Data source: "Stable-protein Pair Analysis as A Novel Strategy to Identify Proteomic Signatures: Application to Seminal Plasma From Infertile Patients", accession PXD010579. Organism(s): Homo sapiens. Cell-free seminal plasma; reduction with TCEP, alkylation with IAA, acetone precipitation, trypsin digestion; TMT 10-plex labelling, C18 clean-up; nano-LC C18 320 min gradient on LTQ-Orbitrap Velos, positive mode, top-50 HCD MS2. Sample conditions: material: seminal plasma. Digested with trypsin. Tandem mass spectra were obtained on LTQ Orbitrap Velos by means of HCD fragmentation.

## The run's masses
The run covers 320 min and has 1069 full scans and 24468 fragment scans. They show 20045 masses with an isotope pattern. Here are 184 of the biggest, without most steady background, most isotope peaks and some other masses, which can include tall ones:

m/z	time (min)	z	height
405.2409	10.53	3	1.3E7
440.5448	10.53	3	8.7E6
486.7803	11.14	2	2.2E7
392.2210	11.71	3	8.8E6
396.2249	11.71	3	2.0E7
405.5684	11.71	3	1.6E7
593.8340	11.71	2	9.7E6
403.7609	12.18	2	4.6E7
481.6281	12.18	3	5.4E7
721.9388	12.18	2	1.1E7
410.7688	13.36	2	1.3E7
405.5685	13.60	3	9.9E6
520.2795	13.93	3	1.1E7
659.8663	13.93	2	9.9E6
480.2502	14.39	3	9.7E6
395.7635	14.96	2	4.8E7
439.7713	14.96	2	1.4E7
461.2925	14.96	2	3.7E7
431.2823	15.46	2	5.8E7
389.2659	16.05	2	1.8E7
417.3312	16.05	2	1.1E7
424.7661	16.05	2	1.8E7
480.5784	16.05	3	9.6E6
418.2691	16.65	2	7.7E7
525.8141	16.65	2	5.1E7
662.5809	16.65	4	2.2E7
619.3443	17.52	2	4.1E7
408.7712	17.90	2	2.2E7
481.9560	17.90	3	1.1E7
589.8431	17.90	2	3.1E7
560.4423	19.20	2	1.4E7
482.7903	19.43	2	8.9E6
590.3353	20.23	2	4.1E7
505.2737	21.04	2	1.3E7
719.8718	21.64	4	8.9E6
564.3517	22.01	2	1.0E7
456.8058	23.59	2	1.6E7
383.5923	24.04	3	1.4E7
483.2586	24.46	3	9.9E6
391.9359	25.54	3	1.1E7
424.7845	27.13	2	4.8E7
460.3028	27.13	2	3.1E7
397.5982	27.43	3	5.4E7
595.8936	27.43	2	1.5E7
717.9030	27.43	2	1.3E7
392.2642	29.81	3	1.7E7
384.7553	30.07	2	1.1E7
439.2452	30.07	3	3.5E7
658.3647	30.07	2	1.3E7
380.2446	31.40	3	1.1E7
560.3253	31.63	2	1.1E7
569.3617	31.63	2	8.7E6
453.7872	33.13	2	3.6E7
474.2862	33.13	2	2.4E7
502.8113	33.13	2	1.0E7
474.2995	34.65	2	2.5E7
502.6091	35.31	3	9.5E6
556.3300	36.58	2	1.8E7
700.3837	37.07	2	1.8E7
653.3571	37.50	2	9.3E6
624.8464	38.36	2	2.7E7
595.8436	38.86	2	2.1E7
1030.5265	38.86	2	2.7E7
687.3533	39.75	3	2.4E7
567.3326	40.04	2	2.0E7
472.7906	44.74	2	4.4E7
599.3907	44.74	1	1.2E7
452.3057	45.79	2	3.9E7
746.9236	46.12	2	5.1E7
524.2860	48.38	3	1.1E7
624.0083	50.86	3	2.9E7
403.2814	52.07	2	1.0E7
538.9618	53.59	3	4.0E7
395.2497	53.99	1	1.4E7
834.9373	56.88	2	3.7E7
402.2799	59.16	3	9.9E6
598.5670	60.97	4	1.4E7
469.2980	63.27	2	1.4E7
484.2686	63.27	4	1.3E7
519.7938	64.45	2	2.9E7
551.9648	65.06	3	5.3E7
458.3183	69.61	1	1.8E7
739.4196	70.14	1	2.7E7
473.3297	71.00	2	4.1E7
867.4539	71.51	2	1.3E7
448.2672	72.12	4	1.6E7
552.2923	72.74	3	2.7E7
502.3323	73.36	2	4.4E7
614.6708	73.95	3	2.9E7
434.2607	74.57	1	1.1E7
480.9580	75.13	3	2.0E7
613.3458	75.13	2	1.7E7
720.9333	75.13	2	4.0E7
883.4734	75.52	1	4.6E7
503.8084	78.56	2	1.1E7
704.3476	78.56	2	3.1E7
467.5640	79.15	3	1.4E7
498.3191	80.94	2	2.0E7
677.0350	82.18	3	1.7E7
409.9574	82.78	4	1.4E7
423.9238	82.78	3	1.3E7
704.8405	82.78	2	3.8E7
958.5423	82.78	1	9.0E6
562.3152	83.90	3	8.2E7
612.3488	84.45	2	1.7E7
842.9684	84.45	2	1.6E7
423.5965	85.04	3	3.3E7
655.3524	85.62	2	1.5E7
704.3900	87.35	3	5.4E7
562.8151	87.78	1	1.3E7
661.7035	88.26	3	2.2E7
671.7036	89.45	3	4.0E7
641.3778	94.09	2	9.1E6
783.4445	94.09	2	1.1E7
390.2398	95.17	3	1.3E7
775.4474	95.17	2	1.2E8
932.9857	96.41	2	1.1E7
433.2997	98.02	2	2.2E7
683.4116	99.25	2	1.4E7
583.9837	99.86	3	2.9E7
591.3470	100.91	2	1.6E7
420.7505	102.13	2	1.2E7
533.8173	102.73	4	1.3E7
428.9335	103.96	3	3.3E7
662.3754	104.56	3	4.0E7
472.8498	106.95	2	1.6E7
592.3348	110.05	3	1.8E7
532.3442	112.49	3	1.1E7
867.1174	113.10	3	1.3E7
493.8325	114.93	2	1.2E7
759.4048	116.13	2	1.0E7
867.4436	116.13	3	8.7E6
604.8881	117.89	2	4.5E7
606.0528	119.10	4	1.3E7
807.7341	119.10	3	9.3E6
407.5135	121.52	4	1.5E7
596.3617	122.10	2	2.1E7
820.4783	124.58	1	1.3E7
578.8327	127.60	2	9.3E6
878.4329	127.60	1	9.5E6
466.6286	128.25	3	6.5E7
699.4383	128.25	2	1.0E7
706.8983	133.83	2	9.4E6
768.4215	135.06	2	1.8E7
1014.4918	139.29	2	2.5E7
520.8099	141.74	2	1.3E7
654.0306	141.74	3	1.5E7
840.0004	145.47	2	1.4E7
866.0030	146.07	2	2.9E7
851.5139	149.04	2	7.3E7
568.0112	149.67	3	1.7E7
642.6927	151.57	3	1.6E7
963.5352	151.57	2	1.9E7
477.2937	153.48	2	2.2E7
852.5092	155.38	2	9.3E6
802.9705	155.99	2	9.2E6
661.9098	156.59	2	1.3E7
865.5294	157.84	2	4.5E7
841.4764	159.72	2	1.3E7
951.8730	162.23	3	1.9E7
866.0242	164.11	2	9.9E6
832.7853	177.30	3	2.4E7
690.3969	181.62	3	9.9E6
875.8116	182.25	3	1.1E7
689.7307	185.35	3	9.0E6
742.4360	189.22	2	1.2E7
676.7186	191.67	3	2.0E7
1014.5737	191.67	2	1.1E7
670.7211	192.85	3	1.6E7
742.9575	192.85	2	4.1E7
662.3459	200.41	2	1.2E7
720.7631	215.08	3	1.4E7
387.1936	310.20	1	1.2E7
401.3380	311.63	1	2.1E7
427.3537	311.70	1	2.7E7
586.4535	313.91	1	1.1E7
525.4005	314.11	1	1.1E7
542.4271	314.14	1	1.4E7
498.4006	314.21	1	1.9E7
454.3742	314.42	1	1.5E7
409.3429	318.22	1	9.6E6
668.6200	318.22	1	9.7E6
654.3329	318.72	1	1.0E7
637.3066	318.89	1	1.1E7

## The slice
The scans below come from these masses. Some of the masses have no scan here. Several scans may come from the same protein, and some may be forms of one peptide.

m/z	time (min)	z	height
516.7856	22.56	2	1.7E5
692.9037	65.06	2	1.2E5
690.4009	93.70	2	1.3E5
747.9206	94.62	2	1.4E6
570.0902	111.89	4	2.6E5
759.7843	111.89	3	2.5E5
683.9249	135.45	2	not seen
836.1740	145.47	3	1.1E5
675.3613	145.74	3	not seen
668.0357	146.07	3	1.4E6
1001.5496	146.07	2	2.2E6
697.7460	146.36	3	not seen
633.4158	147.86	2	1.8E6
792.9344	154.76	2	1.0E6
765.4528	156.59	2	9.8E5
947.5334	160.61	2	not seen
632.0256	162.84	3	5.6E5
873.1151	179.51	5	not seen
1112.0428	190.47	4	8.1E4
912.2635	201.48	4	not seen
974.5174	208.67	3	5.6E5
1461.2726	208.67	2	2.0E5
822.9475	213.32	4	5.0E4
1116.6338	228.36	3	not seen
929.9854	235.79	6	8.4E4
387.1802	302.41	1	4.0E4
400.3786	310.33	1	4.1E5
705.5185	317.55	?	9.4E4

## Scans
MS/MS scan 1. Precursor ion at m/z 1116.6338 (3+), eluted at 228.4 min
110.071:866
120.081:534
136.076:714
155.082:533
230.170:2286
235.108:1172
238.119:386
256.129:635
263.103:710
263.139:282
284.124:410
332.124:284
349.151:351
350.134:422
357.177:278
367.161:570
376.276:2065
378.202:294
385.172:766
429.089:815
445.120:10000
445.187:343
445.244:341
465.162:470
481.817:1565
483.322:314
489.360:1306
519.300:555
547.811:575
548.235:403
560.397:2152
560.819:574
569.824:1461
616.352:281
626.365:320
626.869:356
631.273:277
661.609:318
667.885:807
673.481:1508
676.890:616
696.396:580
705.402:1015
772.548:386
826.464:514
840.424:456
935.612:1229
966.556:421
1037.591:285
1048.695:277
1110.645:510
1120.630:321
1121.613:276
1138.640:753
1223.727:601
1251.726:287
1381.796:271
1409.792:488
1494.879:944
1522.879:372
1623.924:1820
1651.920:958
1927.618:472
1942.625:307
Peptide: (tmt)-PRPGVTEATITGLEPGTEYTIYVIALK(tmt)
Chance of being right: 99%
Other candidates: none close
Source protein: Fibronectin (FN1, P02751)
Assignments:
m/z 136.076: imm(Y)
m/z 155.082: PG internal
m/z 230.170: tag ion
m/z 238.119: PGT-H2O internal
m/z 256.129: PGT internal
m/z 263.139: YV internal
m/z 284.124: EPG internal
m/z 376.276: y(1)
m/z 378.202: YTI internal
m/z 385.172: EPGT internal
m/z 483.322: b(2)
m/z 489.360: y(2)
m/z 519.300: b(8) 2+
m/z 548.235: PGTEY internal
m/z 560.397: y(3)
m/z 560.819: b(9)-H2O 2+
m/z 569.824: b(9) 2+
m/z 626.365: b(10) 2+
m/z 626.869: b(10) 2+ isotope
m/z 667.885: b(11)-H2O 2+
m/z 673.481: y(4)
m/z 676.890: b(11) 2+
m/z 696.396: b(12)-H2O 2+
m/z 705.402: b(12) 2+
m/z 772.548: y(5)
m/z 826.464: b(14) 2+
m/z 935.612: y(6)
m/z 966.556: b(7)
m/z 1037.591: b(8)
m/z 1048.695: y(7)
m/z 1110.645: a(9)
m/z 1120.630: b(9)-H2O
m/z 1121.613: b(9)-NH3
m/z 1138.640: b(9)
m/z 1223.727: a(10)
m/z 1251.726: b(10)
m/z 1381.796: a(12)
m/z 1409.792: b(12)
m/z 1494.879: a(13)
m/z 1522.879: b(13)
m/z 1623.924: a(14)
m/z 1651.920: b(14)

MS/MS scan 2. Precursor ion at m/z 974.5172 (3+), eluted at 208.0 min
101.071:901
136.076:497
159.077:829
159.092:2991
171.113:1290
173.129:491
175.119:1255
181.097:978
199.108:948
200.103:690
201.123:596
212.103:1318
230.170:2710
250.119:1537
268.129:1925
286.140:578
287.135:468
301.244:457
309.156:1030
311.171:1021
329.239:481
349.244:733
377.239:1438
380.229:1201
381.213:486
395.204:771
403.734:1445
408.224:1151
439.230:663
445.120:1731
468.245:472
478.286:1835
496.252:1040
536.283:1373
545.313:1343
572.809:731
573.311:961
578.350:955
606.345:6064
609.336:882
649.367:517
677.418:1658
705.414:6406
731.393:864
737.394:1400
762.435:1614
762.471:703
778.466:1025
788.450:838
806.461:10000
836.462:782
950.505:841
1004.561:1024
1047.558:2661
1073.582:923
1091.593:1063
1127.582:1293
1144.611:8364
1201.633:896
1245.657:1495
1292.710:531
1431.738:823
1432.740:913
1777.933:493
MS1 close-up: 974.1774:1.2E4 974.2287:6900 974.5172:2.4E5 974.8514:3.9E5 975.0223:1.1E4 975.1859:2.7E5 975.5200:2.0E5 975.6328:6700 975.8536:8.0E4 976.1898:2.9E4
Peptide: (tmt)-FTQVTPTSLSAQWTPPNVQLTGYR
Chance of being right: 99%
Other candidates: none close
Source protein: Fibronectin (FN1, P02751)
Assignments:
m/z 101.071: imm(Q)
m/z 136.076: imm(Y)
m/z 159.077: SA internal
m/z 159.092: imm(W)
m/z 171.113: TP-CO internal
m/z 173.129: VT-CO internal
m/z 175.119: y(1)
m/z 181.097: TP-H2O internal
m/z 199.108: TP internal
m/z 200.103: AQ internal
m/z 201.123: VT internal
m/z 212.103: PN internal
m/z 230.170: tag ion
m/z 268.129: PTS-H2O internal
m/z 286.140: PTS internal
m/z 287.135: SAQ internal
m/z 309.156: PPN internal
m/z 311.171: PNV internal
m/z 349.244: a(1)
m/z 377.239: b(1)
m/z 395.204: y(3)
m/z 408.224: PPNV internal
m/z 439.230: PNVQ internal
m/z 478.286: b(2)
m/z 496.252: y(4)
m/z 536.283: PPNVQ internal
m/z 572.809: y(10) 2+
m/z 573.311: y(10) 2+ isotope
m/z 578.350: a(3)
m/z 606.345: b(3)
m/z 609.336: y(5)
m/z 649.367: PPNVQL internal
m/z 677.418: a(4)
m/z 705.414: b(4)
m/z 737.394: y(6)
m/z 778.466: a(5)
m/z 788.450: b(5)-H2O
m/z 806.461: b(5)
m/z 836.462: y(7)
m/z 950.505: y(8)
m/z 1004.561: b(7)
m/z 1047.558: y(9)
m/z 1073.582: b(8)-H2O
m/z 1091.593: b(8)
m/z 1127.582: y(10)-NH3
m/z 1144.611: y(10)
m/z 1245.657: y(11)
m/z 1431.738: y(12)
m/z 1432.740: y(12) isotope
m/z 1777.933: b(14)

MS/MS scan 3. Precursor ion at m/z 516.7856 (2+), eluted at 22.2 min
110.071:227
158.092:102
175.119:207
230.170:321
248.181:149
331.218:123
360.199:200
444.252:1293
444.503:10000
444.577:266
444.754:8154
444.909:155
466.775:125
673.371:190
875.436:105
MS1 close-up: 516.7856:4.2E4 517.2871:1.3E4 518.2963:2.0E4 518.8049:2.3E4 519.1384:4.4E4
Peptide: (tmt)-TLNDNAR
Chance of being right: 50%
Other candidates: none close
Source protein: Fibronectin (FN1, P02751), if the peptide is right
Assignments:
m/z 158.092: y(1)-NH3
m/z 175.119: y(1)
m/z 230.170: tag ion
m/z 331.218: b(1)
m/z 360.199: y(3)
m/z 673.371: b(4)

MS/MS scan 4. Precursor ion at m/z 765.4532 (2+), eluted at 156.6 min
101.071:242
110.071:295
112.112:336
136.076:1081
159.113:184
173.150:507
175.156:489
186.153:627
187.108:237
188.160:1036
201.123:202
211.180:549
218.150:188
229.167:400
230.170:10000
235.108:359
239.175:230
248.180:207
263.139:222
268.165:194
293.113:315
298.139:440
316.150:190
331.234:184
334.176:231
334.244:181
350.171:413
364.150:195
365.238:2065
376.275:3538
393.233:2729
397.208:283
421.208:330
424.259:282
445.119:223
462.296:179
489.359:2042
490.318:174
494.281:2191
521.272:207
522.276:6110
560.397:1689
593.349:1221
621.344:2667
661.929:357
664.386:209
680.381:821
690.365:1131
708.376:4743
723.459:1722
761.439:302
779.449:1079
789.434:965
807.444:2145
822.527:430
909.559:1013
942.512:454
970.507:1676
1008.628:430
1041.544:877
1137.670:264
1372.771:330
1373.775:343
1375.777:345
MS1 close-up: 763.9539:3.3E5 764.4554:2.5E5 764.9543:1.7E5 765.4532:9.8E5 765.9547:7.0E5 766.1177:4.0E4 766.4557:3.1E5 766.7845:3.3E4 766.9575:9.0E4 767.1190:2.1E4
Peptide: (tmt)-YEVSVYALK(tmt)
Chance of being right: 99%
Other candidates: none close
Source protein: Fibronectin (FN1, P02751)
Assignments:
m/z 136.076: imm(Y)
m/z 159.113: VS-CO internal
m/z 187.108: VS internal
m/z 230.170: tag ion
m/z 235.108: YA internal
m/z 263.139: VY internal
m/z 298.139: EVS-H2O internal
m/z 316.150: EVS internal
m/z 334.176: VYA internal
m/z 350.171: SVY internal
m/z 365.238: a(1)
m/z 376.275: y(1)
m/z 393.233: b(1)
m/z 421.208: SVYA internal
m/z 489.359: y(2)
m/z 494.281: a(2)
m/z 522.276: b(2)
m/z 560.397: y(3)
m/z 593.349: a(3)
m/z 621.344: b(3)
m/z 680.381: a(4)
m/z 690.365: b(4)-H2O
m/z 708.376: b(4)
m/z 723.459: y(4)
m/z 779.449: a(5)
m/z 789.434: b(5)-H2O
m/z 807.444: b(5)
m/z 822.527: y(5)
m/z 909.559: y(6)
m/z 942.512: a(6)
m/z 970.507: b(6)
m/z 1008.628: y(7)
m/z 1041.544: b(7)
m/z 1137.670: y(8)

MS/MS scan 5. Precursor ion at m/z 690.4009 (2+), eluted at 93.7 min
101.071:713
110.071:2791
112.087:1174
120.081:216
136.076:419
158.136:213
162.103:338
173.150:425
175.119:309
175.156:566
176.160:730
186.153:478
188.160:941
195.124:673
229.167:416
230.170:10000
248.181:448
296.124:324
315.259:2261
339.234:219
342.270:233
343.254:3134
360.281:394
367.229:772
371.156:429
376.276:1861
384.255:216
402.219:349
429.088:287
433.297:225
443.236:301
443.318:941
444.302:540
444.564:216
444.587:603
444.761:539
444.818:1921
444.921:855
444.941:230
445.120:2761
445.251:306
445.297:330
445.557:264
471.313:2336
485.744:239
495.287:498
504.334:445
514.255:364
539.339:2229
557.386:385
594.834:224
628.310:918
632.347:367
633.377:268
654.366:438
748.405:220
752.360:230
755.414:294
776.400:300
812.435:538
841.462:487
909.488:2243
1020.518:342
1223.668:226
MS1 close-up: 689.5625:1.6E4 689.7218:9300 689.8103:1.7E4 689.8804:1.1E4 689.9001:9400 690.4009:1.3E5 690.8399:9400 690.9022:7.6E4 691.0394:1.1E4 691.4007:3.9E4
Peptide: (tmt)-LQPGTDYK(tmt)
Chance of being right: 99%
Other candidates: none close
Source protein: Fibronectin (FN1, P02751)
Assignments:
m/z 101.071: imm(Q)
m/z 136.076: imm(Y)
m/z 230.170: tag ion
m/z 315.259: a(1)
m/z 343.254: b(1)
m/z 371.156: PGTD internal
m/z 376.276: y(1)
m/z 443.318: a(2)
m/z 471.313: b(2)
m/z 539.339: y(2)
m/z 654.366: y(3)
m/z 755.414: y(4)
m/z 812.435: y(5)
m/z 841.462: b(6)
m/z 909.488: y(6)
m/z 1020.518: y(7)-NH3

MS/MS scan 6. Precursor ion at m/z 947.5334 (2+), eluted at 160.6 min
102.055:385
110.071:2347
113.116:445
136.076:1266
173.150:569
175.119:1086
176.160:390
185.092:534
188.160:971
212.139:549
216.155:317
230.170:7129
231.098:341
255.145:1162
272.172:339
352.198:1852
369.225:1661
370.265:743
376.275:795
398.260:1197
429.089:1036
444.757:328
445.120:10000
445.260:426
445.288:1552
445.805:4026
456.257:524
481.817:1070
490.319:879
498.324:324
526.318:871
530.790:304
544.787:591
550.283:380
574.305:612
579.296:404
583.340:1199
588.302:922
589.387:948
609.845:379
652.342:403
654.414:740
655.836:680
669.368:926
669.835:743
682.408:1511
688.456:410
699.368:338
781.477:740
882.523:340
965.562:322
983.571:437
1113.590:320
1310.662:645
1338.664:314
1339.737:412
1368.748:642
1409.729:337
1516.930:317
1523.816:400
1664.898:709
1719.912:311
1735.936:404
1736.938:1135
Peptide: (tmt)-PAQGVVTTLENVSPPR
Chance of being right: 99%
Other candidates: none close
Source protein: Fibronectin (FN1, P02751)
Assignments:
m/z 102.055: imm(E)
m/z 175.119: y(1)
m/z 230.170: tag ion
m/z 255.145: y(2)-NH3
m/z 272.172: y(2)
m/z 352.198: y(3)-NH3
m/z 369.225: y(3)
m/z 370.265: a(2)
m/z 398.260: b(2)
m/z 456.257: y(4)
m/z 498.324: a(3)
m/z 526.318: b(3)
m/z 583.340: b(4)
m/z 652.342: y(6)-NH3
m/z 654.414: a(5)
m/z 669.368: y(6)
m/z 682.408: b(5)
m/z 781.477: b(6)
m/z 882.523: b(7)
m/z 965.562: b(8)-H2O
m/z 983.571: b(8)
m/z 1113.590: y(10)
m/z 1339.737: b(11)
m/z 1368.748: y(13)

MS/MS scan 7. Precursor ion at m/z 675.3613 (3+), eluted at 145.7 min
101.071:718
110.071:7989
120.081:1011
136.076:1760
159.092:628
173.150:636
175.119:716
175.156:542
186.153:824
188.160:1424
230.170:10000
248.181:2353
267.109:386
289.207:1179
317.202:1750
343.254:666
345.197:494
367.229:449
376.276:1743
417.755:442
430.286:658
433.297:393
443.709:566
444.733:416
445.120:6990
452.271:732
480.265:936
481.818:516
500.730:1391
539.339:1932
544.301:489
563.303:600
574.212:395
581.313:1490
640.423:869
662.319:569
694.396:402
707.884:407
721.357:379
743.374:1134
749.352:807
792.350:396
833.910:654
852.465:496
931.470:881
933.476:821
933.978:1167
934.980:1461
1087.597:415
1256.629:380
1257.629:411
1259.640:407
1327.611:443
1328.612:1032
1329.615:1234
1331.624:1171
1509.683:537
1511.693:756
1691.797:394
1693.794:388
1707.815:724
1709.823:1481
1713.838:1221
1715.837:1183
Peptide: (tmt)-SYTITGLQPGTDYK(tmt) + a sodium ion in place of a proton (+21.982 Da) (site open)
Chance of being right: 90%
Other candidates: none close
Source protein: Fibronectin (FN1, P02751)
Assignments:
m/z 101.071: imm(Q)
m/z 136.076: imm(Y)
m/z 230.170: tag ion
m/z 289.207: a(1)
m/z 317.202: b(1)
m/z 376.276: y(1)
m/z 452.271: a(2)
m/z 480.265: b(2)
m/z 539.339: y(2)
m/z 563.303: b(3)-H2O
m/z 581.313: b(3)
m/z 694.396: b(4)
m/z 852.465: b(6)
m/z 931.470: y(6)

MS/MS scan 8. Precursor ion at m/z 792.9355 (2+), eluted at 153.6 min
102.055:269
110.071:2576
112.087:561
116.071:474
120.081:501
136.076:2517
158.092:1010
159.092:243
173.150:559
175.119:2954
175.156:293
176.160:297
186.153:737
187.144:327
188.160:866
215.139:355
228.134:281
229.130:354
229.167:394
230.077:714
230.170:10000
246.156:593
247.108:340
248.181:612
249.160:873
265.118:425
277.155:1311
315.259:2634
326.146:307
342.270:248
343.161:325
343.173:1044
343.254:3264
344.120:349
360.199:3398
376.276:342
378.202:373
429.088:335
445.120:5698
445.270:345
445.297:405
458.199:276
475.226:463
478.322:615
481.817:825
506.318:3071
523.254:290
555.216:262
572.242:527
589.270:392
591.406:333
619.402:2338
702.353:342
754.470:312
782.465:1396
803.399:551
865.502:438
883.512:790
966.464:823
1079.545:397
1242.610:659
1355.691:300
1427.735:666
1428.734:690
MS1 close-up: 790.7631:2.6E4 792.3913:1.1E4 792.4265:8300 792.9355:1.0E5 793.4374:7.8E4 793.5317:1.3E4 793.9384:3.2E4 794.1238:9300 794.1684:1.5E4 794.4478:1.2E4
Peptide: (tmt)-IYLYTLNDNAR
Chance of being right: 99%
Other candidates: none close
Source protein: Fibronectin (FN1, P02751)
Assignments:
m/z 112.087: imm(R-NH3)
m/z 136.076: imm(Y)
m/z 158.092: y(1)-NH3
m/z 175.119: y(1)
m/z 187.144: TL-CO internal
m/z 215.139: TL internal
m/z 228.134: LN internal
m/z 229.130: y(2)-NH3
m/z 230.077: ND internal
m/z 230.170: tag ion
m/z 246.156: y(2)
m/z 247.108: YT-H2O internal
m/z 249.160: YL-CO internal
m/z 265.118: YT internal
m/z 277.155: YL internal
m/z 315.259: a(1)
m/z 343.161: LND internal
m/z 343.173: y(3)-NH3
m/z 343.254: b(1)
m/z 344.120: NDN internal
m/z 360.199: y(3)
m/z 378.202: LYT internal
m/z 458.199: y(4)-NH3
m/z 475.226: y(4)
m/z 478.322: a(2)
m/z 506.318: b(2)
m/z 572.242: y(5)-NH3
m/z 589.270: y(5)
m/z 591.406: a(3)
m/z 619.402: b(3)
m/z 702.353: y(6)
m/z 754.470: a(4)
m/z 782.465: b(4)
m/z 803.399: y(7)
m/z 865.502: b(5)-H2O
m/z 883.512: b(5)
m/z 966.464: y(8)
m/z 1079.545: y(9)
m/z 1242.610: y(10)

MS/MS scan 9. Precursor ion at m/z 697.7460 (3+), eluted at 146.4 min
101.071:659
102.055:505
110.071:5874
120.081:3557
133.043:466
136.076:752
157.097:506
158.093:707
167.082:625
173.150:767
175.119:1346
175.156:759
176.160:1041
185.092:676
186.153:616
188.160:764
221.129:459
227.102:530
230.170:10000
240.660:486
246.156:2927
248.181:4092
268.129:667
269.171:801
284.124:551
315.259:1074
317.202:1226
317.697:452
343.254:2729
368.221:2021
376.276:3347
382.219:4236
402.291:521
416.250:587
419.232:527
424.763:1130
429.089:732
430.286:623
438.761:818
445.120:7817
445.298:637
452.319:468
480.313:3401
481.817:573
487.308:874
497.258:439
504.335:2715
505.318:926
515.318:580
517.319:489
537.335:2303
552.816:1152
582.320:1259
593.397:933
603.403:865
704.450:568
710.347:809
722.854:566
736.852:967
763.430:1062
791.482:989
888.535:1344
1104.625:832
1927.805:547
Peptide: (tmt)-LHGPEILDVPSTVQK(tmt)
Chance of being right: 99%
Other candidates: none close
Source protein: Fibronectin (FN1, P02751)
Assignments:
m/z 101.071: imm(Q)
m/z 102.055: imm(E)
m/z 110.071: imm(H)
m/z 230.170: tag ion
m/z 240.660: b(2) 2+
m/z 269.171: b(3) 2+
m/z 284.124: GPE internal
m/z 315.259: a(1)
m/z 317.697: b(4) 2+
m/z 343.254: b(1)
m/z 376.276: y(1)
m/z 382.219: b(5) 2+
m/z 438.761: b(6) 2+
m/z 452.319: a(2)
m/z 480.313: b(2)
m/z 487.308: y(2)-NH3
m/z 504.335: y(2)
m/z 537.335: b(3)
m/z 552.816: b(8) 2+
m/z 603.403: y(3)
m/z 704.450: y(4)
m/z 763.430: b(5)
m/z 791.482: y(5)
m/z 888.535: y(6)
m/z 1104.625: b(8)

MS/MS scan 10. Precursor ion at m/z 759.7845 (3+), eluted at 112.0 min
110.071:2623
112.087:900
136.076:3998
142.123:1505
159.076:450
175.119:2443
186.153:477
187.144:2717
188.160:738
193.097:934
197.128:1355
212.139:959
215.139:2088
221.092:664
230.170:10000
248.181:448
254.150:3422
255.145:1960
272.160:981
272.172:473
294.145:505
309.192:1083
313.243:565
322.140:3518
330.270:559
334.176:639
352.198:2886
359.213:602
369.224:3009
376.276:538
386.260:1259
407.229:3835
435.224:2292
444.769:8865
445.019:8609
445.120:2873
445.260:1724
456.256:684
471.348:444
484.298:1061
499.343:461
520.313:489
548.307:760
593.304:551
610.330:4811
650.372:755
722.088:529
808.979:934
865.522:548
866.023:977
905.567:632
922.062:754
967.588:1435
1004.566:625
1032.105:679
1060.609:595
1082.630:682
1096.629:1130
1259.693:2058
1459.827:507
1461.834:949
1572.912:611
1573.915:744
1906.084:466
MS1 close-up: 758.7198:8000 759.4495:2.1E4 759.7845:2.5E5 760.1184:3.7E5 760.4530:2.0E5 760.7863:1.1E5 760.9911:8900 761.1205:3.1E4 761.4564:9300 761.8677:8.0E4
Peptide: ITGYIIK(tmt)YEK(tmt)PGSPPR
Chance of being right: 99%
Other candidates: none close
Source protein: Fibronectin (FN1, P02751)
Assignments:
m/z 112.087: imm(R-NH3)
m/z 136.076: imm(Y)
m/z 159.076: TG internal
m/z 175.119: y(1)
m/z 187.144: a(2)
m/z 193.097: GY-CO internal
m/z 197.128: b(2)-H2O
m/z 215.139: b(2)
m/z 221.092: GY internal
m/z 230.170: tag ion
m/z 254.150: b(3)-H2O
m/z 255.145: y(2)-NH3
m/z 272.160: b(3)
m/z 272.172: y(2)
m/z 322.140: TGY internal
m/z 334.176: GYI internal
m/z 352.198: y(3)-NH3
m/z 369.224: y(3)
m/z 407.229: a(4)
m/z 435.224: b(4)
m/z 456.256: y(4)
m/z 471.348: IK(tmt) internal
m/z 484.298: y(7) 2+
m/z 520.313: a(5)
m/z 548.307: b(5)
m/z 593.304: y(6)-NH3
m/z 610.330: y(6)
m/z 650.372: K(tmt)YE internal
m/z 722.088: y(15) 3+
m/z 808.979: y(10) 2+
m/z 865.522: y(11) 2+
m/z 866.023: y(11) 2+ isotope
m/z 922.062: y(12) 2+
m/z 967.588: y(7)
m/z 1032.105: y(14) 2+
m/z 1082.630: y(15) 2+
m/z 1096.629: y(8)
m/z 1259.693: y(9)

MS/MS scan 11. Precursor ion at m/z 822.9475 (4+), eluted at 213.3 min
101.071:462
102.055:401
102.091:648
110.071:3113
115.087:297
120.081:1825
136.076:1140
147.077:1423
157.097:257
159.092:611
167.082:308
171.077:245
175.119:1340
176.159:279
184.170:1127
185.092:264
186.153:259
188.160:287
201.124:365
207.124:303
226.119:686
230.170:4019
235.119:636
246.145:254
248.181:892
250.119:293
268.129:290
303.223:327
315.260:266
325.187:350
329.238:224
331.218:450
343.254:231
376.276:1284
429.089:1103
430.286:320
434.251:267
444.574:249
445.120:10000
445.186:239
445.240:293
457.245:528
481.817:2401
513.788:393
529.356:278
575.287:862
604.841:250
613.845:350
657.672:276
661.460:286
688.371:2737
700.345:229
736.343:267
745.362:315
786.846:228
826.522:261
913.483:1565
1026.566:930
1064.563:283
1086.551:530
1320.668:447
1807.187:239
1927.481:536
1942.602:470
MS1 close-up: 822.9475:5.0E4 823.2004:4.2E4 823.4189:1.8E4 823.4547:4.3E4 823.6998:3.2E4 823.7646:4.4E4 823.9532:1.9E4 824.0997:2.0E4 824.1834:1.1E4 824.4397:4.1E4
Peptide: (tmt)-TDELPQLVTLPHPNLHGPEILDVPSTVQ
Chance of being right: 90%
Other candidates: none close
Source protein: Fibronectin (FN1, P02751)
Assignments:
m/z 101.071: imm(Q)
m/z 102.055: imm(E)
m/z 110.071: imm(H)
m/z 147.077: y(1)
m/z 230.170: tag ion
m/z 246.145: y(2)
m/z 303.223: a(1)
m/z 325.187: PNL internal
m/z 331.218: b(1)
m/z 575.287: b(3)
m/z 688.371: b(4)
m/z 913.483: b(6)
m/z 1026.566: b(7)

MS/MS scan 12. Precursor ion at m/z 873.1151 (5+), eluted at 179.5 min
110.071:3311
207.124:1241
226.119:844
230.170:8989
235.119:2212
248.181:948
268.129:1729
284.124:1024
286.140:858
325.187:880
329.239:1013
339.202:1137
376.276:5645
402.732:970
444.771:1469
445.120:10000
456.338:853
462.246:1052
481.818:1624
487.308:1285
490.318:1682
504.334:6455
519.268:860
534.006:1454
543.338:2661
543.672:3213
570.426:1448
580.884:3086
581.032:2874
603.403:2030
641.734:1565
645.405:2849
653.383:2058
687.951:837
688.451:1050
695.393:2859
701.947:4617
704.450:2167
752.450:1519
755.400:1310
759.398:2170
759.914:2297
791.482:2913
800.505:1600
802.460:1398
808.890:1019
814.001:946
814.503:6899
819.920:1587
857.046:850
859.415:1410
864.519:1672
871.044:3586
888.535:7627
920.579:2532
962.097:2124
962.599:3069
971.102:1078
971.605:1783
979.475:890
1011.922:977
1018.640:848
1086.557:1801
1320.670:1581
Peptide: (tmt)-K(tmt)K(tmt)TDELPQLVTLPHPNLHGPEILDVPSTVQK(tmt) isolated at M+1
Chance of being right: 90%
Other candidates: none close
Source protein: Fibronectin (FN1, P02751)
Assignments:
m/z 110.071: imm(H)
m/z 207.124: PH-CO internal
m/z 226.119: PQ internal
m/z 230.170: tag ion
m/z 235.119: PH internal
m/z 268.129: PST-H2O internal
m/z 284.124: GPE internal
m/z 286.140: PST internal
m/z 325.187: PNL internal
m/z 339.202: LPQ internal
m/z 376.276: y(1)
m/z 444.771: y(6) 2+
m/z 462.246: HPNL internal
m/z 487.308: y(2)-NH3
m/z 504.334: y(2)
m/z 519.268: PNLHG internal
m/z 543.338: b(8) 3+
m/z 543.672: b(8) 3+ isotope
m/z 580.884: b(4) 2+
m/z 581.032: b(9) 3+
m/z 603.403: y(3)
m/z 645.405: b(5) 2+
m/z 701.947: b(6) 2+
m/z 704.450: y(4)
m/z 791.482: y(5)
m/z 814.503: b(8) 2+
m/z 871.044: b(9) 2+
m/z 888.535: y(6)
m/z 920.579: b(10) 2+
m/z 962.097: b(11)-H2O 2+
m/z 962.599: b(11)-H2O 2+ isotope
m/z 971.102: b(11) 2+
m/z 971.605: b(11) 2+ isotope
m/z 1018.640: b(12)-H2O 2+

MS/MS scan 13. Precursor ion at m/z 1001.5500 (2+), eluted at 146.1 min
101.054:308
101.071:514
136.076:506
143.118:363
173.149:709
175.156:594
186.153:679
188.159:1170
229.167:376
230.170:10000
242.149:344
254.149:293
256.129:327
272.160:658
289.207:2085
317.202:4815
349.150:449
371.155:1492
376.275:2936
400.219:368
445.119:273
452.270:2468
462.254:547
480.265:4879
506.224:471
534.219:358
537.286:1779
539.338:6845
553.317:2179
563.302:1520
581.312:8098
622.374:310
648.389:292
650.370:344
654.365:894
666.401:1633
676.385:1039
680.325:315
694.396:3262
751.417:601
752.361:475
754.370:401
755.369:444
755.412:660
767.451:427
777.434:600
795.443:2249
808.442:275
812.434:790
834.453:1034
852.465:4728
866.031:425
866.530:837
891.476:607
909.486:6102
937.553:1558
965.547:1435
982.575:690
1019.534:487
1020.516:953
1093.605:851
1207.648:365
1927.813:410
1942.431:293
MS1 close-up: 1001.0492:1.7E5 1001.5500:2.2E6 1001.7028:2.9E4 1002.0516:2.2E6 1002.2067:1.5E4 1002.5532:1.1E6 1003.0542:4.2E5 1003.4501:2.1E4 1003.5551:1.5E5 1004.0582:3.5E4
Against scan 7, this peptide measures about 21.98 Da lighter. Recurring here: scan 7's b(1), b(2), b(3), b(4), b(6), y(1) and y(2). Moved by the same mass: scan 7's y(6) to 909.486.
Peptide: (tmt)-SYTITGLQPGTDYK(tmt)
Chance of being right: 99%
Other candidates: none close
Source protein: Fibronectin (FN1, P02751)
Assignments:
m/z 101.071: imm(Q)
m/z 136.076: imm(Y)
m/z 230.170: tag ion
m/z 242.149: LQ internal
m/z 254.149: ITG-H2O internal
m/z 256.129: PGT internal
m/z 272.160: ITG internal
m/z 289.207: a(1)
m/z 317.202: b(1)
m/z 371.155: PGTD internal
m/z 376.275: y(1)
m/z 400.219: TGLQ internal
m/z 452.270: a(2)
m/z 462.254: b(2)-H2O
m/z 480.265: b(2)
m/z 534.219: PGTDY internal
m/z 539.338: y(2)
m/z 553.317: a(3)
m/z 563.302: b(3)-H2O
m/z 581.312: b(3)
m/z 654.365: y(3)
m/z 666.401: a(4)
m/z 676.385: b(4)-H2O
m/z 694.396: b(4)
m/z 755.412: y(4)
m/z 767.451: a(5)
m/z 777.434: b(5)-H2O
m/z 795.443: b(5)
m/z 812.434: y(5)
m/z 834.453: b(6)-H2O
m/z 852.465: b(6)
m/z 891.476: y(6)-H2O
m/z 909.486: y(6)
m/z 937.553: a(7)
m/z 965.547: b(7)
m/z 1019.534: y(7)-H2O
m/z 1020.516: y(7)-NH3
m/z 1093.605: b(8)
m/z 1207.648: y(9)

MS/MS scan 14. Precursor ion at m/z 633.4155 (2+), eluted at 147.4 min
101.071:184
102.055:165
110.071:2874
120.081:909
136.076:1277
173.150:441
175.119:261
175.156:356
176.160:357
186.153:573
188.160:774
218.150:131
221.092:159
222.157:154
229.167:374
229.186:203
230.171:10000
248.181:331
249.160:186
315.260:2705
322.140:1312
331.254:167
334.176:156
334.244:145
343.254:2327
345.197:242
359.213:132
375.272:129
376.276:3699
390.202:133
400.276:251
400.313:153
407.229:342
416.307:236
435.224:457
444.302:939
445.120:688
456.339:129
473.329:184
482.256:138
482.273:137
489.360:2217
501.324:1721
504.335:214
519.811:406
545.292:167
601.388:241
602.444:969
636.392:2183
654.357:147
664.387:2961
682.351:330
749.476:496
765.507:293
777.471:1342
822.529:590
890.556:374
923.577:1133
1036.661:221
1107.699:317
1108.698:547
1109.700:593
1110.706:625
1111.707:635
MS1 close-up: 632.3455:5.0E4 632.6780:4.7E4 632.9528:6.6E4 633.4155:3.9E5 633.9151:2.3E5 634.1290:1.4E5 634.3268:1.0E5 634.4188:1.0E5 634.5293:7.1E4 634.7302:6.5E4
Peptide: (tmt)-ITGYIIK(tmt)
Chance of being right: 85%
Other candidates: none close
Source protein: Fibronectin (FN1, P02751)
Assignments:
m/z 136.076: imm(Y)
m/z 221.092: GY internal
m/z 230.171: tag ion
m/z 315.260: a(1)
m/z 322.140: TGY internal
m/z 334.176: GYI internal
m/z 343.254: b(1)
m/z 376.276: y(1)
m/z 416.307: a(2)
m/z 435.224: TGYI internal
m/z 444.302: b(2)
m/z 473.329: a(3)
m/z 489.360: y(2)
m/z 501.324: b(3)
m/z 602.444: y(3)
m/z 636.392: a(4)
m/z 664.387: b(4)
m/z 749.476: a(5)
m/z 765.507: y(4)
m/z 777.471: b(5)
m/z 822.529: y(5)
m/z 890.556: b(6)
m/z 923.577: y(6)

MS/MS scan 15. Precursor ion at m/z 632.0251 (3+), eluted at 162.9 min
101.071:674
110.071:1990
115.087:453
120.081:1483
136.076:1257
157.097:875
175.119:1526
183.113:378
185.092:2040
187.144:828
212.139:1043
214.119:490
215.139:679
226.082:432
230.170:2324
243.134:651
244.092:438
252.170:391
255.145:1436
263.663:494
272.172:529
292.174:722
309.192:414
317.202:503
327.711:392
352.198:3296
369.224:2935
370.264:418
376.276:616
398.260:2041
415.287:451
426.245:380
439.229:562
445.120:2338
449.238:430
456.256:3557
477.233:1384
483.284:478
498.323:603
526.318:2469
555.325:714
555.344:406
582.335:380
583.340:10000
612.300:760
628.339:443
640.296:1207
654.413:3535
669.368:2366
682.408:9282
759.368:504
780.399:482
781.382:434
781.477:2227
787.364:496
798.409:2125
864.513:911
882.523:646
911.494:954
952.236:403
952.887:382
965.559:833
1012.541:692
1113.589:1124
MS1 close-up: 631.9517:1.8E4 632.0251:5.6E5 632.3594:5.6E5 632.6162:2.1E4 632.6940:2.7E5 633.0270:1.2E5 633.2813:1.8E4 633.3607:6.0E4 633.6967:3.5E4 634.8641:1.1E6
The same neutral mass as scan 6, at another charge, but 2 min later. Recurring here: scan 6's b(6), b(7), y(1), y(2), y(3), y(4), y(6) and y(10).
Peptide: (tmt)-PAQGVVTTLENVSPPR
Chance of being right: 99%
Other candidates: none close
Source protein: Fibronectin (FN1, P02751)
Assignments:
m/z 101.071: imm(Q)
m/z 157.097: GV internal
m/z 175.119: y(1)
m/z 185.092: SP internal
m/z 187.144: TL-CO internal
m/z 214.119: NV internal
m/z 215.139: TL internal
m/z 226.082: EN-H2O internal
m/z 230.170: tag ion
m/z 243.134: LE internal
m/z 244.092: EN internal
m/z 255.145: y(2)-NH3
m/z 272.172: y(2)
m/z 352.198: y(3)-NH3
m/z 369.224: y(3)
m/z 370.264: a(2)
m/z 398.260: b(2)
m/z 439.229: y(4)-NH3
m/z 456.256: y(4)
m/z 498.323: a(3)
m/z 526.318: b(3)
m/z 555.325: y(5)
m/z 555.344: a(4)
m/z 583.340: b(4)
m/z 654.413: a(5)
m/z 669.368: y(6)
m/z 682.408: b(5)
m/z 780.399: y(7)-H2O
m/z 781.382: y(7)-NH3
m/z 781.477: b(6)
m/z 798.409: y(7)
m/z 864.513: b(7)-H2O
m/z 882.523: b(7)
m/z 911.494: y(8)
m/z 965.559: b(8)-H2O
m/z 1012.541: y(9)
m/z 1113.589: y(10)

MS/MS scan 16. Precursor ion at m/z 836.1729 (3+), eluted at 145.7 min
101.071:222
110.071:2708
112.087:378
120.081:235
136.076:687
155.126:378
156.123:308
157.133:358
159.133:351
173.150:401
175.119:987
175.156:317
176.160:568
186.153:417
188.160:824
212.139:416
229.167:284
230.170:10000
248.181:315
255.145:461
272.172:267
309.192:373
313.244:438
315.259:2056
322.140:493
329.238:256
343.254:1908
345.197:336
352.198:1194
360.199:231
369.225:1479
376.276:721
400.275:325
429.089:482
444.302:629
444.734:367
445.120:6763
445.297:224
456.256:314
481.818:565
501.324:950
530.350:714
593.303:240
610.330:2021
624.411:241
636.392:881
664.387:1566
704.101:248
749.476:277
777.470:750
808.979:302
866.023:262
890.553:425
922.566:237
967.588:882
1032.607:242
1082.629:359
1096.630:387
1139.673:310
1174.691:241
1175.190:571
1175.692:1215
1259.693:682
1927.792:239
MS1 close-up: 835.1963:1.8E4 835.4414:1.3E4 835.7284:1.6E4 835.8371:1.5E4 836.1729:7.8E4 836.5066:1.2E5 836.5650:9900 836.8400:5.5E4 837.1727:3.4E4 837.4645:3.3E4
Relative to scan 10, the neutral mass is about 229.17 Da heavier. Shared peaks include scan 10's y(3), y(4), y(6), y(7), y(8), y(9), y(10) 2+ and y(15) 2+. Shifted by that mass: that scan's b(2) to 444.302, b(3) to 501.324, b(4) to 664.387, b(5) to 777.470.
Peptide: (tmt)-ITGYIIK(tmt)YEK(tmt)PGSPPR
Chance of being right: 99%
Other candidates: none close
Source protein: Fibronectin (FN1, P02751)
Assignments:
m/z 112.087: imm(R-NH3)
m/z 136.076: imm(Y)
m/z 175.119: y(1)
m/z 230.170: tag ion
m/z 255.145: y(2)-NH3
m/z 272.172: y(2)
m/z 315.259: a(1)
m/z 322.140: TGY internal
m/z 343.254: b(1)
m/z 352.198: y(3)-NH3
m/z 369.225: y(3)
m/z 444.302: b(2)
m/z 456.256: y(4)
m/z 501.324: b(3)
m/z 593.303: y(6)-NH3
m/z 610.330: y(6)
m/z 624.411: b(7) 2+
m/z 636.392: a(4)
m/z 664.387: b(4)
m/z 749.476: a(5)
m/z 777.470: b(5)
m/z 808.979: y(10) 2+
m/z 890.553: b(6)
m/z 967.588: y(7)
m/z 1082.629: y(15) 2+
m/z 1096.630: y(8)
m/z 1259.693: y(9)

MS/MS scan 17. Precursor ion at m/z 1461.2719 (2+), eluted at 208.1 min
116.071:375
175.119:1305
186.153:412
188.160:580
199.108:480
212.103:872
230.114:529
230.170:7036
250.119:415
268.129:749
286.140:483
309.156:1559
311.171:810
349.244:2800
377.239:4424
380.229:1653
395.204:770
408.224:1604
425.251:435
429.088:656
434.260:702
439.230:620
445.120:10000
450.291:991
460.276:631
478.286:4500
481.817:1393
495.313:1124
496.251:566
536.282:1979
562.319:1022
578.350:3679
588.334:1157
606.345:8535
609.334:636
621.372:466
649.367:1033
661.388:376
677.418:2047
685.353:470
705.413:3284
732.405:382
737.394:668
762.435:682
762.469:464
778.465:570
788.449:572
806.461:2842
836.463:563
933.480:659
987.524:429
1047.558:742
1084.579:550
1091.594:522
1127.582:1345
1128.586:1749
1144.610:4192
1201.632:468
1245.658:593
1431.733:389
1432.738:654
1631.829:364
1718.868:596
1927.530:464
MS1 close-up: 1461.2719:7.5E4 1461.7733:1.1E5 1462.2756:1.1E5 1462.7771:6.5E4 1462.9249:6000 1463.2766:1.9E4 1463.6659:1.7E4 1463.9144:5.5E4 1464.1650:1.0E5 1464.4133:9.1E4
Same neutral mass as scan 2, in a different charge state and at about the same time. Recurring here: that scan's y(4), y(5), y(6), y(7), y(9), y(10), y(11) and y(12).
Peptide: (tmt)-FTQVTPTSLSAQWTPPNVQLTGYR
Chance of being right: 99%
Other candidates: none close
Source protein: Fibronectin (FN1, P02751)
Assignments:
m/z 175.119: y(1)
m/z 199.108: TP internal
m/z 212.103: PN internal
m/z 230.114: TQ internal
m/z 230.170: tag ion
m/z 268.129: PTS-H2O internal
m/z 286.140: PTS internal
m/z 309.156: PPN internal
m/z 311.171: PNV internal
m/z 349.244: a(1)
m/z 377.239: b(1)
m/z 395.204: y(3)
m/z 408.224: PPNV internal
m/z 439.230: PNVQ internal
m/z 450.291: a(2)
m/z 460.276: b(2)-H2O
m/z 478.286: b(2)
m/z 496.251: y(4)
m/z 536.282: PPNVQ internal
m/z 578.350: a(3)
m/z 588.334: b(3)-H2O
m/z 606.345: b(3)
m/z 609.334: y(5)
m/z 649.367: PPNVQL internal
m/z 677.418: a(4)
m/z 705.413: b(4)
m/z 737.394: y(6)
m/z 778.465: a(5)
m/z 788.449: b(5)-H2O
m/z 806.461: b(5)
m/z 836.463: y(7)
m/z 933.480: y(8)-NH3
m/z 1047.558: y(9)
m/z 1091.594: b(8)
m/z 1127.582: y(10)-NH3
m/z 1128.586: y(10)-NH3 isotope
m/z 1144.610: y(10)
m/z 1245.658: y(11)
m/z 1431.733: y(12)
m/z 1432.738: y(12) isotope

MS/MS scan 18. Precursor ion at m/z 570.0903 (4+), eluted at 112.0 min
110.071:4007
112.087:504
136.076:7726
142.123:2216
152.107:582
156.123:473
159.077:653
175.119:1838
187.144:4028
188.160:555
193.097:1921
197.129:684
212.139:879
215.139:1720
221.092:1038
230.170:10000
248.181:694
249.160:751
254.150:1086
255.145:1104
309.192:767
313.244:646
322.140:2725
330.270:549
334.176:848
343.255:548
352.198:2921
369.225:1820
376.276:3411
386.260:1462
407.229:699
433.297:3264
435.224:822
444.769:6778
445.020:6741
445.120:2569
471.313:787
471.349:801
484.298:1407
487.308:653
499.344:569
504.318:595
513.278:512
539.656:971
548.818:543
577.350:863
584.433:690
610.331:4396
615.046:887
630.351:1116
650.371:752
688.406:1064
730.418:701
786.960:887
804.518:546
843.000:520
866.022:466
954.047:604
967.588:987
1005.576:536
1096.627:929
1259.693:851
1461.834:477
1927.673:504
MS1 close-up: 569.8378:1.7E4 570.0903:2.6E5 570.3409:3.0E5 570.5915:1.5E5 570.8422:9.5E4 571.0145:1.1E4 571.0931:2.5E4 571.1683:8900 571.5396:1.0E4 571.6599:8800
Same neutral mass as scan 10, at another charge and at about the same time. The peaks in common include scan 10's b(4), y(1), y(3), y(6), y(7), y(7) 2+, y(8) and y(9).
Peptide: ITGYIIK(tmt)YEK(tmt)PGSPPR
Chance of being right: 99%
Other candidates: none close
Source protein: Fibronectin (FN1, P02751)
Assignments:
m/z 112.087: imm(R-NH3)
m/z 136.076: imm(Y)
m/z 175.119: y(1)
m/z 187.144: a(2)
m/z 197.129: b(2)-H2O
m/z 215.139: b(2)
m/z 230.170: tag ion
m/z 254.150: b(3)-H2O
m/z 255.145: y(2)-NH3
m/z 322.140: TGY internal
m/z 334.176: GYI internal
m/z 352.198: y(3)-NH3
m/z 369.225: y(3)
m/z 407.229: a(4)
m/z 435.224: b(4)
m/z 484.298: y(7) 2+
m/z 513.278: y(5)
m/z 539.656: y(10) 3+
m/z 548.818: y(8) 2+
m/z 577.350: y(11) 3+
m/z 584.433: IIK(tmt) internal
m/z 610.331: y(6)
m/z 615.046: y(12) 3+
m/z 630.351: y(9) 2+
m/z 650.371: K(tmt)YE internal
m/z 688.406: y(14) 3+
m/z 967.588: y(7)
m/z 1096.627: y(8)
m/z 1259.693: y(9)

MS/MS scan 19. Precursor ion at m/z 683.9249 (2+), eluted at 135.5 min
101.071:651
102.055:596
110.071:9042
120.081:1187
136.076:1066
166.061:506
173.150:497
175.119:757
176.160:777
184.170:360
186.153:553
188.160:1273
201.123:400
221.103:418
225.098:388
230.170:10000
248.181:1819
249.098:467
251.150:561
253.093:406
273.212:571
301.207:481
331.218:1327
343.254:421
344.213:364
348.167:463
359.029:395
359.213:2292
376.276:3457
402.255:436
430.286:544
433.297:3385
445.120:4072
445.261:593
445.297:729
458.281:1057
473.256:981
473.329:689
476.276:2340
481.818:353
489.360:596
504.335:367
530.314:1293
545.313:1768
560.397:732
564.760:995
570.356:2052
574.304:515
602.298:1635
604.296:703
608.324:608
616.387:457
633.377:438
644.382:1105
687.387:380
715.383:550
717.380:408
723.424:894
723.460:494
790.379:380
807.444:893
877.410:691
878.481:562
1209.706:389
Compared with scan 4, the neutral mass is about 163.06 Da lighter. Shared peaks include that scan's y(1), y(2), y(3) and y(4). Moved by the same mass: scan 4's b(2) to 359.213 (b(1) here), b(3) to 458.281 (b(2) here), b(4) to 545.313 (b(3) here), b(5) to 644.382 (b(4) here), b(6) to 807.444 (b(5) here).
Peptide: (tmt)-EVSVYALK(tmt)
Chance of being right: 90%
Other candidates: none close
Source protein: Fibronectin (FN1, P02751)
Assignments:
m/z 102.055: imm(E)
m/z 136.076: imm(Y)
m/z 230.170: tag ion
m/z 331.218: a(1)
m/z 359.213: b(1)
m/z 376.276: y(1)
m/z 430.286: a(2)
m/z 458.281: b(2)
m/z 489.360: y(2)
m/z 545.313: b(3)
m/z 560.397: y(3)
m/z 616.387: a(4)
m/z 644.382: b(4)
m/z 723.460: y(4)
m/z 807.444: b(5)
m/z 878.481: b(6)

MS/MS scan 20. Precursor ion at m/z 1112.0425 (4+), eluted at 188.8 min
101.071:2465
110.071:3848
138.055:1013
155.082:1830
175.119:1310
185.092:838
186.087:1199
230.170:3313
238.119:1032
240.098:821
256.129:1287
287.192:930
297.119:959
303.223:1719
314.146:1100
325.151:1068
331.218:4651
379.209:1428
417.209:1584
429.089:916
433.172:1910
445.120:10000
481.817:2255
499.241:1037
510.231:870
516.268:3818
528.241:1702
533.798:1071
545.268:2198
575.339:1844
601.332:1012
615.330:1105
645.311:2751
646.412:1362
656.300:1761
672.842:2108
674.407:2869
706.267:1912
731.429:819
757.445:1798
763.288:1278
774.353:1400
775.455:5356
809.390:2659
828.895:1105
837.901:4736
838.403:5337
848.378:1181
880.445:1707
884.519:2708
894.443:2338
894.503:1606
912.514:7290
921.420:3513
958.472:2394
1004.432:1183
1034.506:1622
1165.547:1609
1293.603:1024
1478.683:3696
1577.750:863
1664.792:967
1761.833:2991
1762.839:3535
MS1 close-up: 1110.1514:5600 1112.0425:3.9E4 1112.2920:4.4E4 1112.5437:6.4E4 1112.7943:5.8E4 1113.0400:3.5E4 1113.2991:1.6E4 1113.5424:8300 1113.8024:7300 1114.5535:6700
Peptide: (tmt)-TPFVTHPGYDTGN(deam)GIQLPGTSGQQPSVGQQMIFEEHGFR
Chance of being right: 95%
Other candidates: none close
Source protein: Fibronectin (FN1, P02751)
Assignments:
m/z 101.071: imm(Q)
m/z 110.071: imm(H)
m/z 155.082: PG internal
m/z 175.119: y(1)
m/z 185.092: PS internal
m/z 186.087: GQ internal
m/z 230.170: tag ion
m/z 238.119: PGT-H2O internal
m/z 256.129: PGT internal
m/z 303.223: a(1)
m/z 314.146: GQQ internal
m/z 331.218: b(1)
m/z 379.209: y(3)
m/z 433.172: PGYD internal
m/z 499.241: y(4)-NH3
m/z 516.268: y(4)
m/z 528.241: PGTSGQ internal
m/z 533.798: b(8) 2+
m/z 575.339: b(3)
m/z 615.330: b(9) 2+
m/z 645.311: y(5)
m/z 646.412: a(4)
m/z 672.842: b(10) 2+
m/z 674.407: b(4)
m/z 757.445: b(5)-H2O
m/z 774.353: y(6)
m/z 775.455: b(5)
m/z 809.390: b(13) 2+
m/z 828.895: b(14)-H2O 2+
m/z 837.901: b(14) 2+
m/z 838.403: b(14) 2+ isotope
m/z 884.519: a(6)
m/z 894.443: b(15) 2+
m/z 894.503: b(6)-H2O
m/z 912.514: b(6)
m/z 921.420: y(7)
m/z 958.472: b(16) 2+
m/z 1034.506: y(8)
m/z 1165.547: y(9)
m/z 1293.603: y(10)
m/z 1478.683: y(12)
m/z 1577.750: y(13)
m/z 1664.792: y(14)
m/z 1761.833: y(15)
m/z 1762.839: y(15) isotope

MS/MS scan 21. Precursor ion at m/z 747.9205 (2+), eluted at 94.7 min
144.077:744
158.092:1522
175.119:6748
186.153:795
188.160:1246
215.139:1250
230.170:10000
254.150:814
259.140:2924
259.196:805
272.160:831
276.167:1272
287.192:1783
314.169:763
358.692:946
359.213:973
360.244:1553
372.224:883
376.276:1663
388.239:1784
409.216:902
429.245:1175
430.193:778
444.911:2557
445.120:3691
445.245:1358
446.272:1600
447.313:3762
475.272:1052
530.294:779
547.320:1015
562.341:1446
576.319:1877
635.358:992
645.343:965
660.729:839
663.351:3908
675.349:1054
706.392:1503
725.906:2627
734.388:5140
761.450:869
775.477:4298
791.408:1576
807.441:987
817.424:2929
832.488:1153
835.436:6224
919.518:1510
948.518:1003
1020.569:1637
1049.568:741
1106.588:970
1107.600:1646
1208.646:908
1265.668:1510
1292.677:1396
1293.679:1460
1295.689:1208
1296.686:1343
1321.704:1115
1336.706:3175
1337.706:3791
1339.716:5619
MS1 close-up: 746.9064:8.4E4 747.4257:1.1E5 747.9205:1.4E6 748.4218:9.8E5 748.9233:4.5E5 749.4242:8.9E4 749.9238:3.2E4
Peptide: (tmt)-GTSTSATLTGLTR
Chance of being right: 99%
Other candidates: none close
Source protein: Fibronectin (FN1, P02751)
Assignments:
m/z 158.092: y(1)-NH3
m/z 175.119: y(1)
m/z 215.139: TL internal
m/z 230.170: tag ion
m/z 254.150: LTG-H2O internal
m/z 259.140: y(2)-NH3
m/z 259.196: a(1)
m/z 272.160: LTG internal
m/z 276.167: y(2)
m/z 287.192: b(1)
m/z 360.244: a(2)
m/z 372.224: y(3)-NH3
m/z 388.239: b(2)
m/z 429.245: y(4)-NH3
m/z 446.272: y(4)
m/z 475.272: b(3)
m/z 530.294: y(5)-NH3
m/z 547.320: y(5)
m/z 576.319: b(4)
m/z 635.358: a(5)
m/z 645.343: b(5)-H2O
m/z 663.351: b(5)
m/z 706.392: a(6)
m/z 734.388: b(6)
m/z 761.450: y(7)
m/z 807.441: a(7)
m/z 817.424: b(7)-H2O
m/z 832.488: y(8)
m/z 835.436: b(7)
m/z 919.518: y(9)
m/z 948.518: b(8)
m/z 1020.569: y(10)
m/z 1049.568: b(9)
m/z 1106.588: b(10)
m/z 1107.600: y(11)
m/z 1208.646: y(12)

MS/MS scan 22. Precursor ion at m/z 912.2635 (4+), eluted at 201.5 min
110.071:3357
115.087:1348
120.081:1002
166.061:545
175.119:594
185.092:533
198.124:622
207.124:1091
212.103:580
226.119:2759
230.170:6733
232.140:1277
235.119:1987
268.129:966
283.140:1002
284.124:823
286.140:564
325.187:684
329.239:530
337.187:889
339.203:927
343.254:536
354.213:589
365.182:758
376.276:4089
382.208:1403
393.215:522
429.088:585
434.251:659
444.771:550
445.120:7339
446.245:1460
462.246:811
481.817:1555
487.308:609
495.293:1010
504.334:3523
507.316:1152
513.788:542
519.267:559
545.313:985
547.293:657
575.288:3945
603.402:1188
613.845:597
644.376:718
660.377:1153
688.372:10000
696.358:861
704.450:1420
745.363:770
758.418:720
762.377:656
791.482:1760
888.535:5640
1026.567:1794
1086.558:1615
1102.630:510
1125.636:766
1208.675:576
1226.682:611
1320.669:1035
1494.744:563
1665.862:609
Relative to scan 11, this peptide measures about 357.26 Da heavier. Recurring here: that scan's b(3), b(4) and b(7). Moved by the same mass: that scan's y(1) to 504.334 (y(2) here), y(2) to 603.402 (y(3) here).
Peptide: (tmt)-TDELPQLVTLPHPNLHGPEILDVPSTVQK(tmt)
Chance of being right: 90%
Other candidates: none close
Source protein: Fibronectin (FN1, P02751)
Assignments:
m/z 110.071: imm(H)
m/z 185.092: PS internal
m/z 198.124: PQ-CO internal
m/z 207.124: PH-CO internal
m/z 212.103: PN internal
m/z 226.119: PQ internal
m/z 230.170: tag ion
m/z 235.119: PH internal
m/z 268.129: PST-H2O internal
m/z 284.124: GPE internal
m/z 286.140: PST internal
m/z 325.187: PNL internal
m/z 339.203: LPQ internal
m/z 376.276: y(1)
m/z 444.771: y(6) 2+
m/z 446.245: b(2)
m/z 462.246: HPNL internal
m/z 487.308: y(2)-NH3
m/z 504.334: y(2)
m/z 519.267: PNLHG internal
m/z 547.293: a(3)
m/z 575.288: b(3)
m/z 603.402: y(3)
m/z 660.377: a(4)
m/z 688.372: b(4)
m/z 696.358: PHPNLH internal
m/z 704.450: y(4)
m/z 791.482: y(5)
m/z 888.535: y(6)
m/z 1026.567: b(7)
m/z 1102.630: y(8)
m/z 1125.636: b(8)
m/z 1208.675: b(9)-H2O
m/z 1226.682: b(9)

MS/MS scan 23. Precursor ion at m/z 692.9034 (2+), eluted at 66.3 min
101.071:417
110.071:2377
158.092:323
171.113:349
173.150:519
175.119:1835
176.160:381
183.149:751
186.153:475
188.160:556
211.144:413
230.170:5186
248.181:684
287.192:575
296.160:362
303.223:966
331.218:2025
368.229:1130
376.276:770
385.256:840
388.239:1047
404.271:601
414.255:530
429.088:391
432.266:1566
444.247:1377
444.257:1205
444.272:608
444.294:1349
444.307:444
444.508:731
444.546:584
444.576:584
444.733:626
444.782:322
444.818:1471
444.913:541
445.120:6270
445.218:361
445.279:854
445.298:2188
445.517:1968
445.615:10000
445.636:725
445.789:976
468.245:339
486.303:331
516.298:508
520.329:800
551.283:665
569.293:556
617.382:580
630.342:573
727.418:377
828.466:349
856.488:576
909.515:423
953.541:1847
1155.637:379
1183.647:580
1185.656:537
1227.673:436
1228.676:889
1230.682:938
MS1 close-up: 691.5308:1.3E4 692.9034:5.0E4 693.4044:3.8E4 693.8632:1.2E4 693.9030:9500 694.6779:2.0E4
Peptide: (tmt)-TTPPTTATPIR
Chance of being right: 99%
Other candidates: none close
Source protein: Fibronectin (FN1, P02751)
Assignments:
m/z 158.092: y(1)-NH3
m/z 175.119: y(1)
m/z 230.170: tag ion
m/z 303.223: a(1)
m/z 331.218: b(1)
m/z 368.229: y(3)-NH3
m/z 385.256: y(3)
m/z 404.271: a(2)
m/z 414.255: b(2)-H2O
m/z 432.266: b(2)
m/z 486.303: y(4)
m/z 727.418: b(5)
m/z 828.466: b(6)
m/z 856.488: y(8)
m/z 953.541: y(9)

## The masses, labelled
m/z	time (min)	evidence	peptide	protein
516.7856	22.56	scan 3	(tmt)-TLNDNAR (only a guess)	FN1, if the peptide is right
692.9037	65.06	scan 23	(tmt)-TTPPTTATPIR	FN1
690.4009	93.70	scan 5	(tmt)-LQPGTDYK(tmt)	FN1
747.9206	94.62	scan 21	(tmt)-GTSTSATLTGLTR	FN1
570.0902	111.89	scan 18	ITGYIIK(tmt)YEK(tmt)PGSPPR	FN1
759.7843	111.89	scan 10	ITGYIIK(tmt)YEK(tmt)PGSPPR	FN1
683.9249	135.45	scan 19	(tmt)-EVSVYALK(tmt)	FN1
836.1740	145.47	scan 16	(tmt)-ITGYIIK(tmt)YEK(tmt)PGSPPR	FN1
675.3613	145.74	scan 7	(tmt)-SYTITGLQPGTDYK(tmt) with a sodium ion in place of a proton (+21.982 Da) (unlocalised)	FN1
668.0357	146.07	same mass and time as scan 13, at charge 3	(tmt)-SYTITGLQPGTDYK(tmt)	FN1
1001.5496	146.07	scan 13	(tmt)-SYTITGLQPGTDYK(tmt)	FN1
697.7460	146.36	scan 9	(tmt)-LHGPEILDVPSTVQK(tmt)	FN1
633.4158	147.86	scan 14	(tmt)-ITGYIIK(tmt)	FN1
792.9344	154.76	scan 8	(tmt)-IYLYTLNDNAR	FN1
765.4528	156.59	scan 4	(tmt)-YEVSVYALK(tmt)	FN1
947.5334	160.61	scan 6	(tmt)-PAQGVVTTLENVSPPR	FN1
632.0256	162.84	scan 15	(tmt)-PAQGVVTTLENVSPPR	FN1
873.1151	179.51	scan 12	(tmt)-K(tmt)K(tmt)TDELPQLVTLPHPNLHGPEILDVPSTVQK(tmt) isolated at M+1	FN1
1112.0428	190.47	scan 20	(tmt)-TPFVTHPGYDTGN(deam)GIQLPGTSGQQPSVGQQMIFEEHGFR	FN1
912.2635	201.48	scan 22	(tmt)-TDELPQLVTLPHPNLHGPEILDVPSTVQK(tmt)	FN1
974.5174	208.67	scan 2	(tmt)-FTQVTPTSLSAQWTPPNVQLTGYR	FN1
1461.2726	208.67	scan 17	(tmt)-FTQVTPTSLSAQWTPPNVQLTGYR	FN1
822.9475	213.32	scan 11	(tmt)-TDELPQLVTLPHPNLHGPEILDVPSTVQ	FN1
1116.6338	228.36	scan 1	(tmt)-PRPGVTEATITGLEPGTEYTIYVIALK(tmt)	FN1
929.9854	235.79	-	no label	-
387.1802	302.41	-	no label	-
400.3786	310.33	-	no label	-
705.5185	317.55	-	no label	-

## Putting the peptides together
- Scans 1, 2, 4, 5, 6, 7, 8, 9, 10, 11, 12, 13, 14, 15, 16, 17, 18, 19, 20, 21, 22 and 23: 17 peptides of Fibronectin (FN1, P02751). These scans cover residues 1821-1844, 1879-1887, 1894-1909, 1958-1982, 2021-2036, 2042-2068, 2080-2149, 2151-2161 and 2243-2255 of its 2477 residues. Scan 3 may belong here too.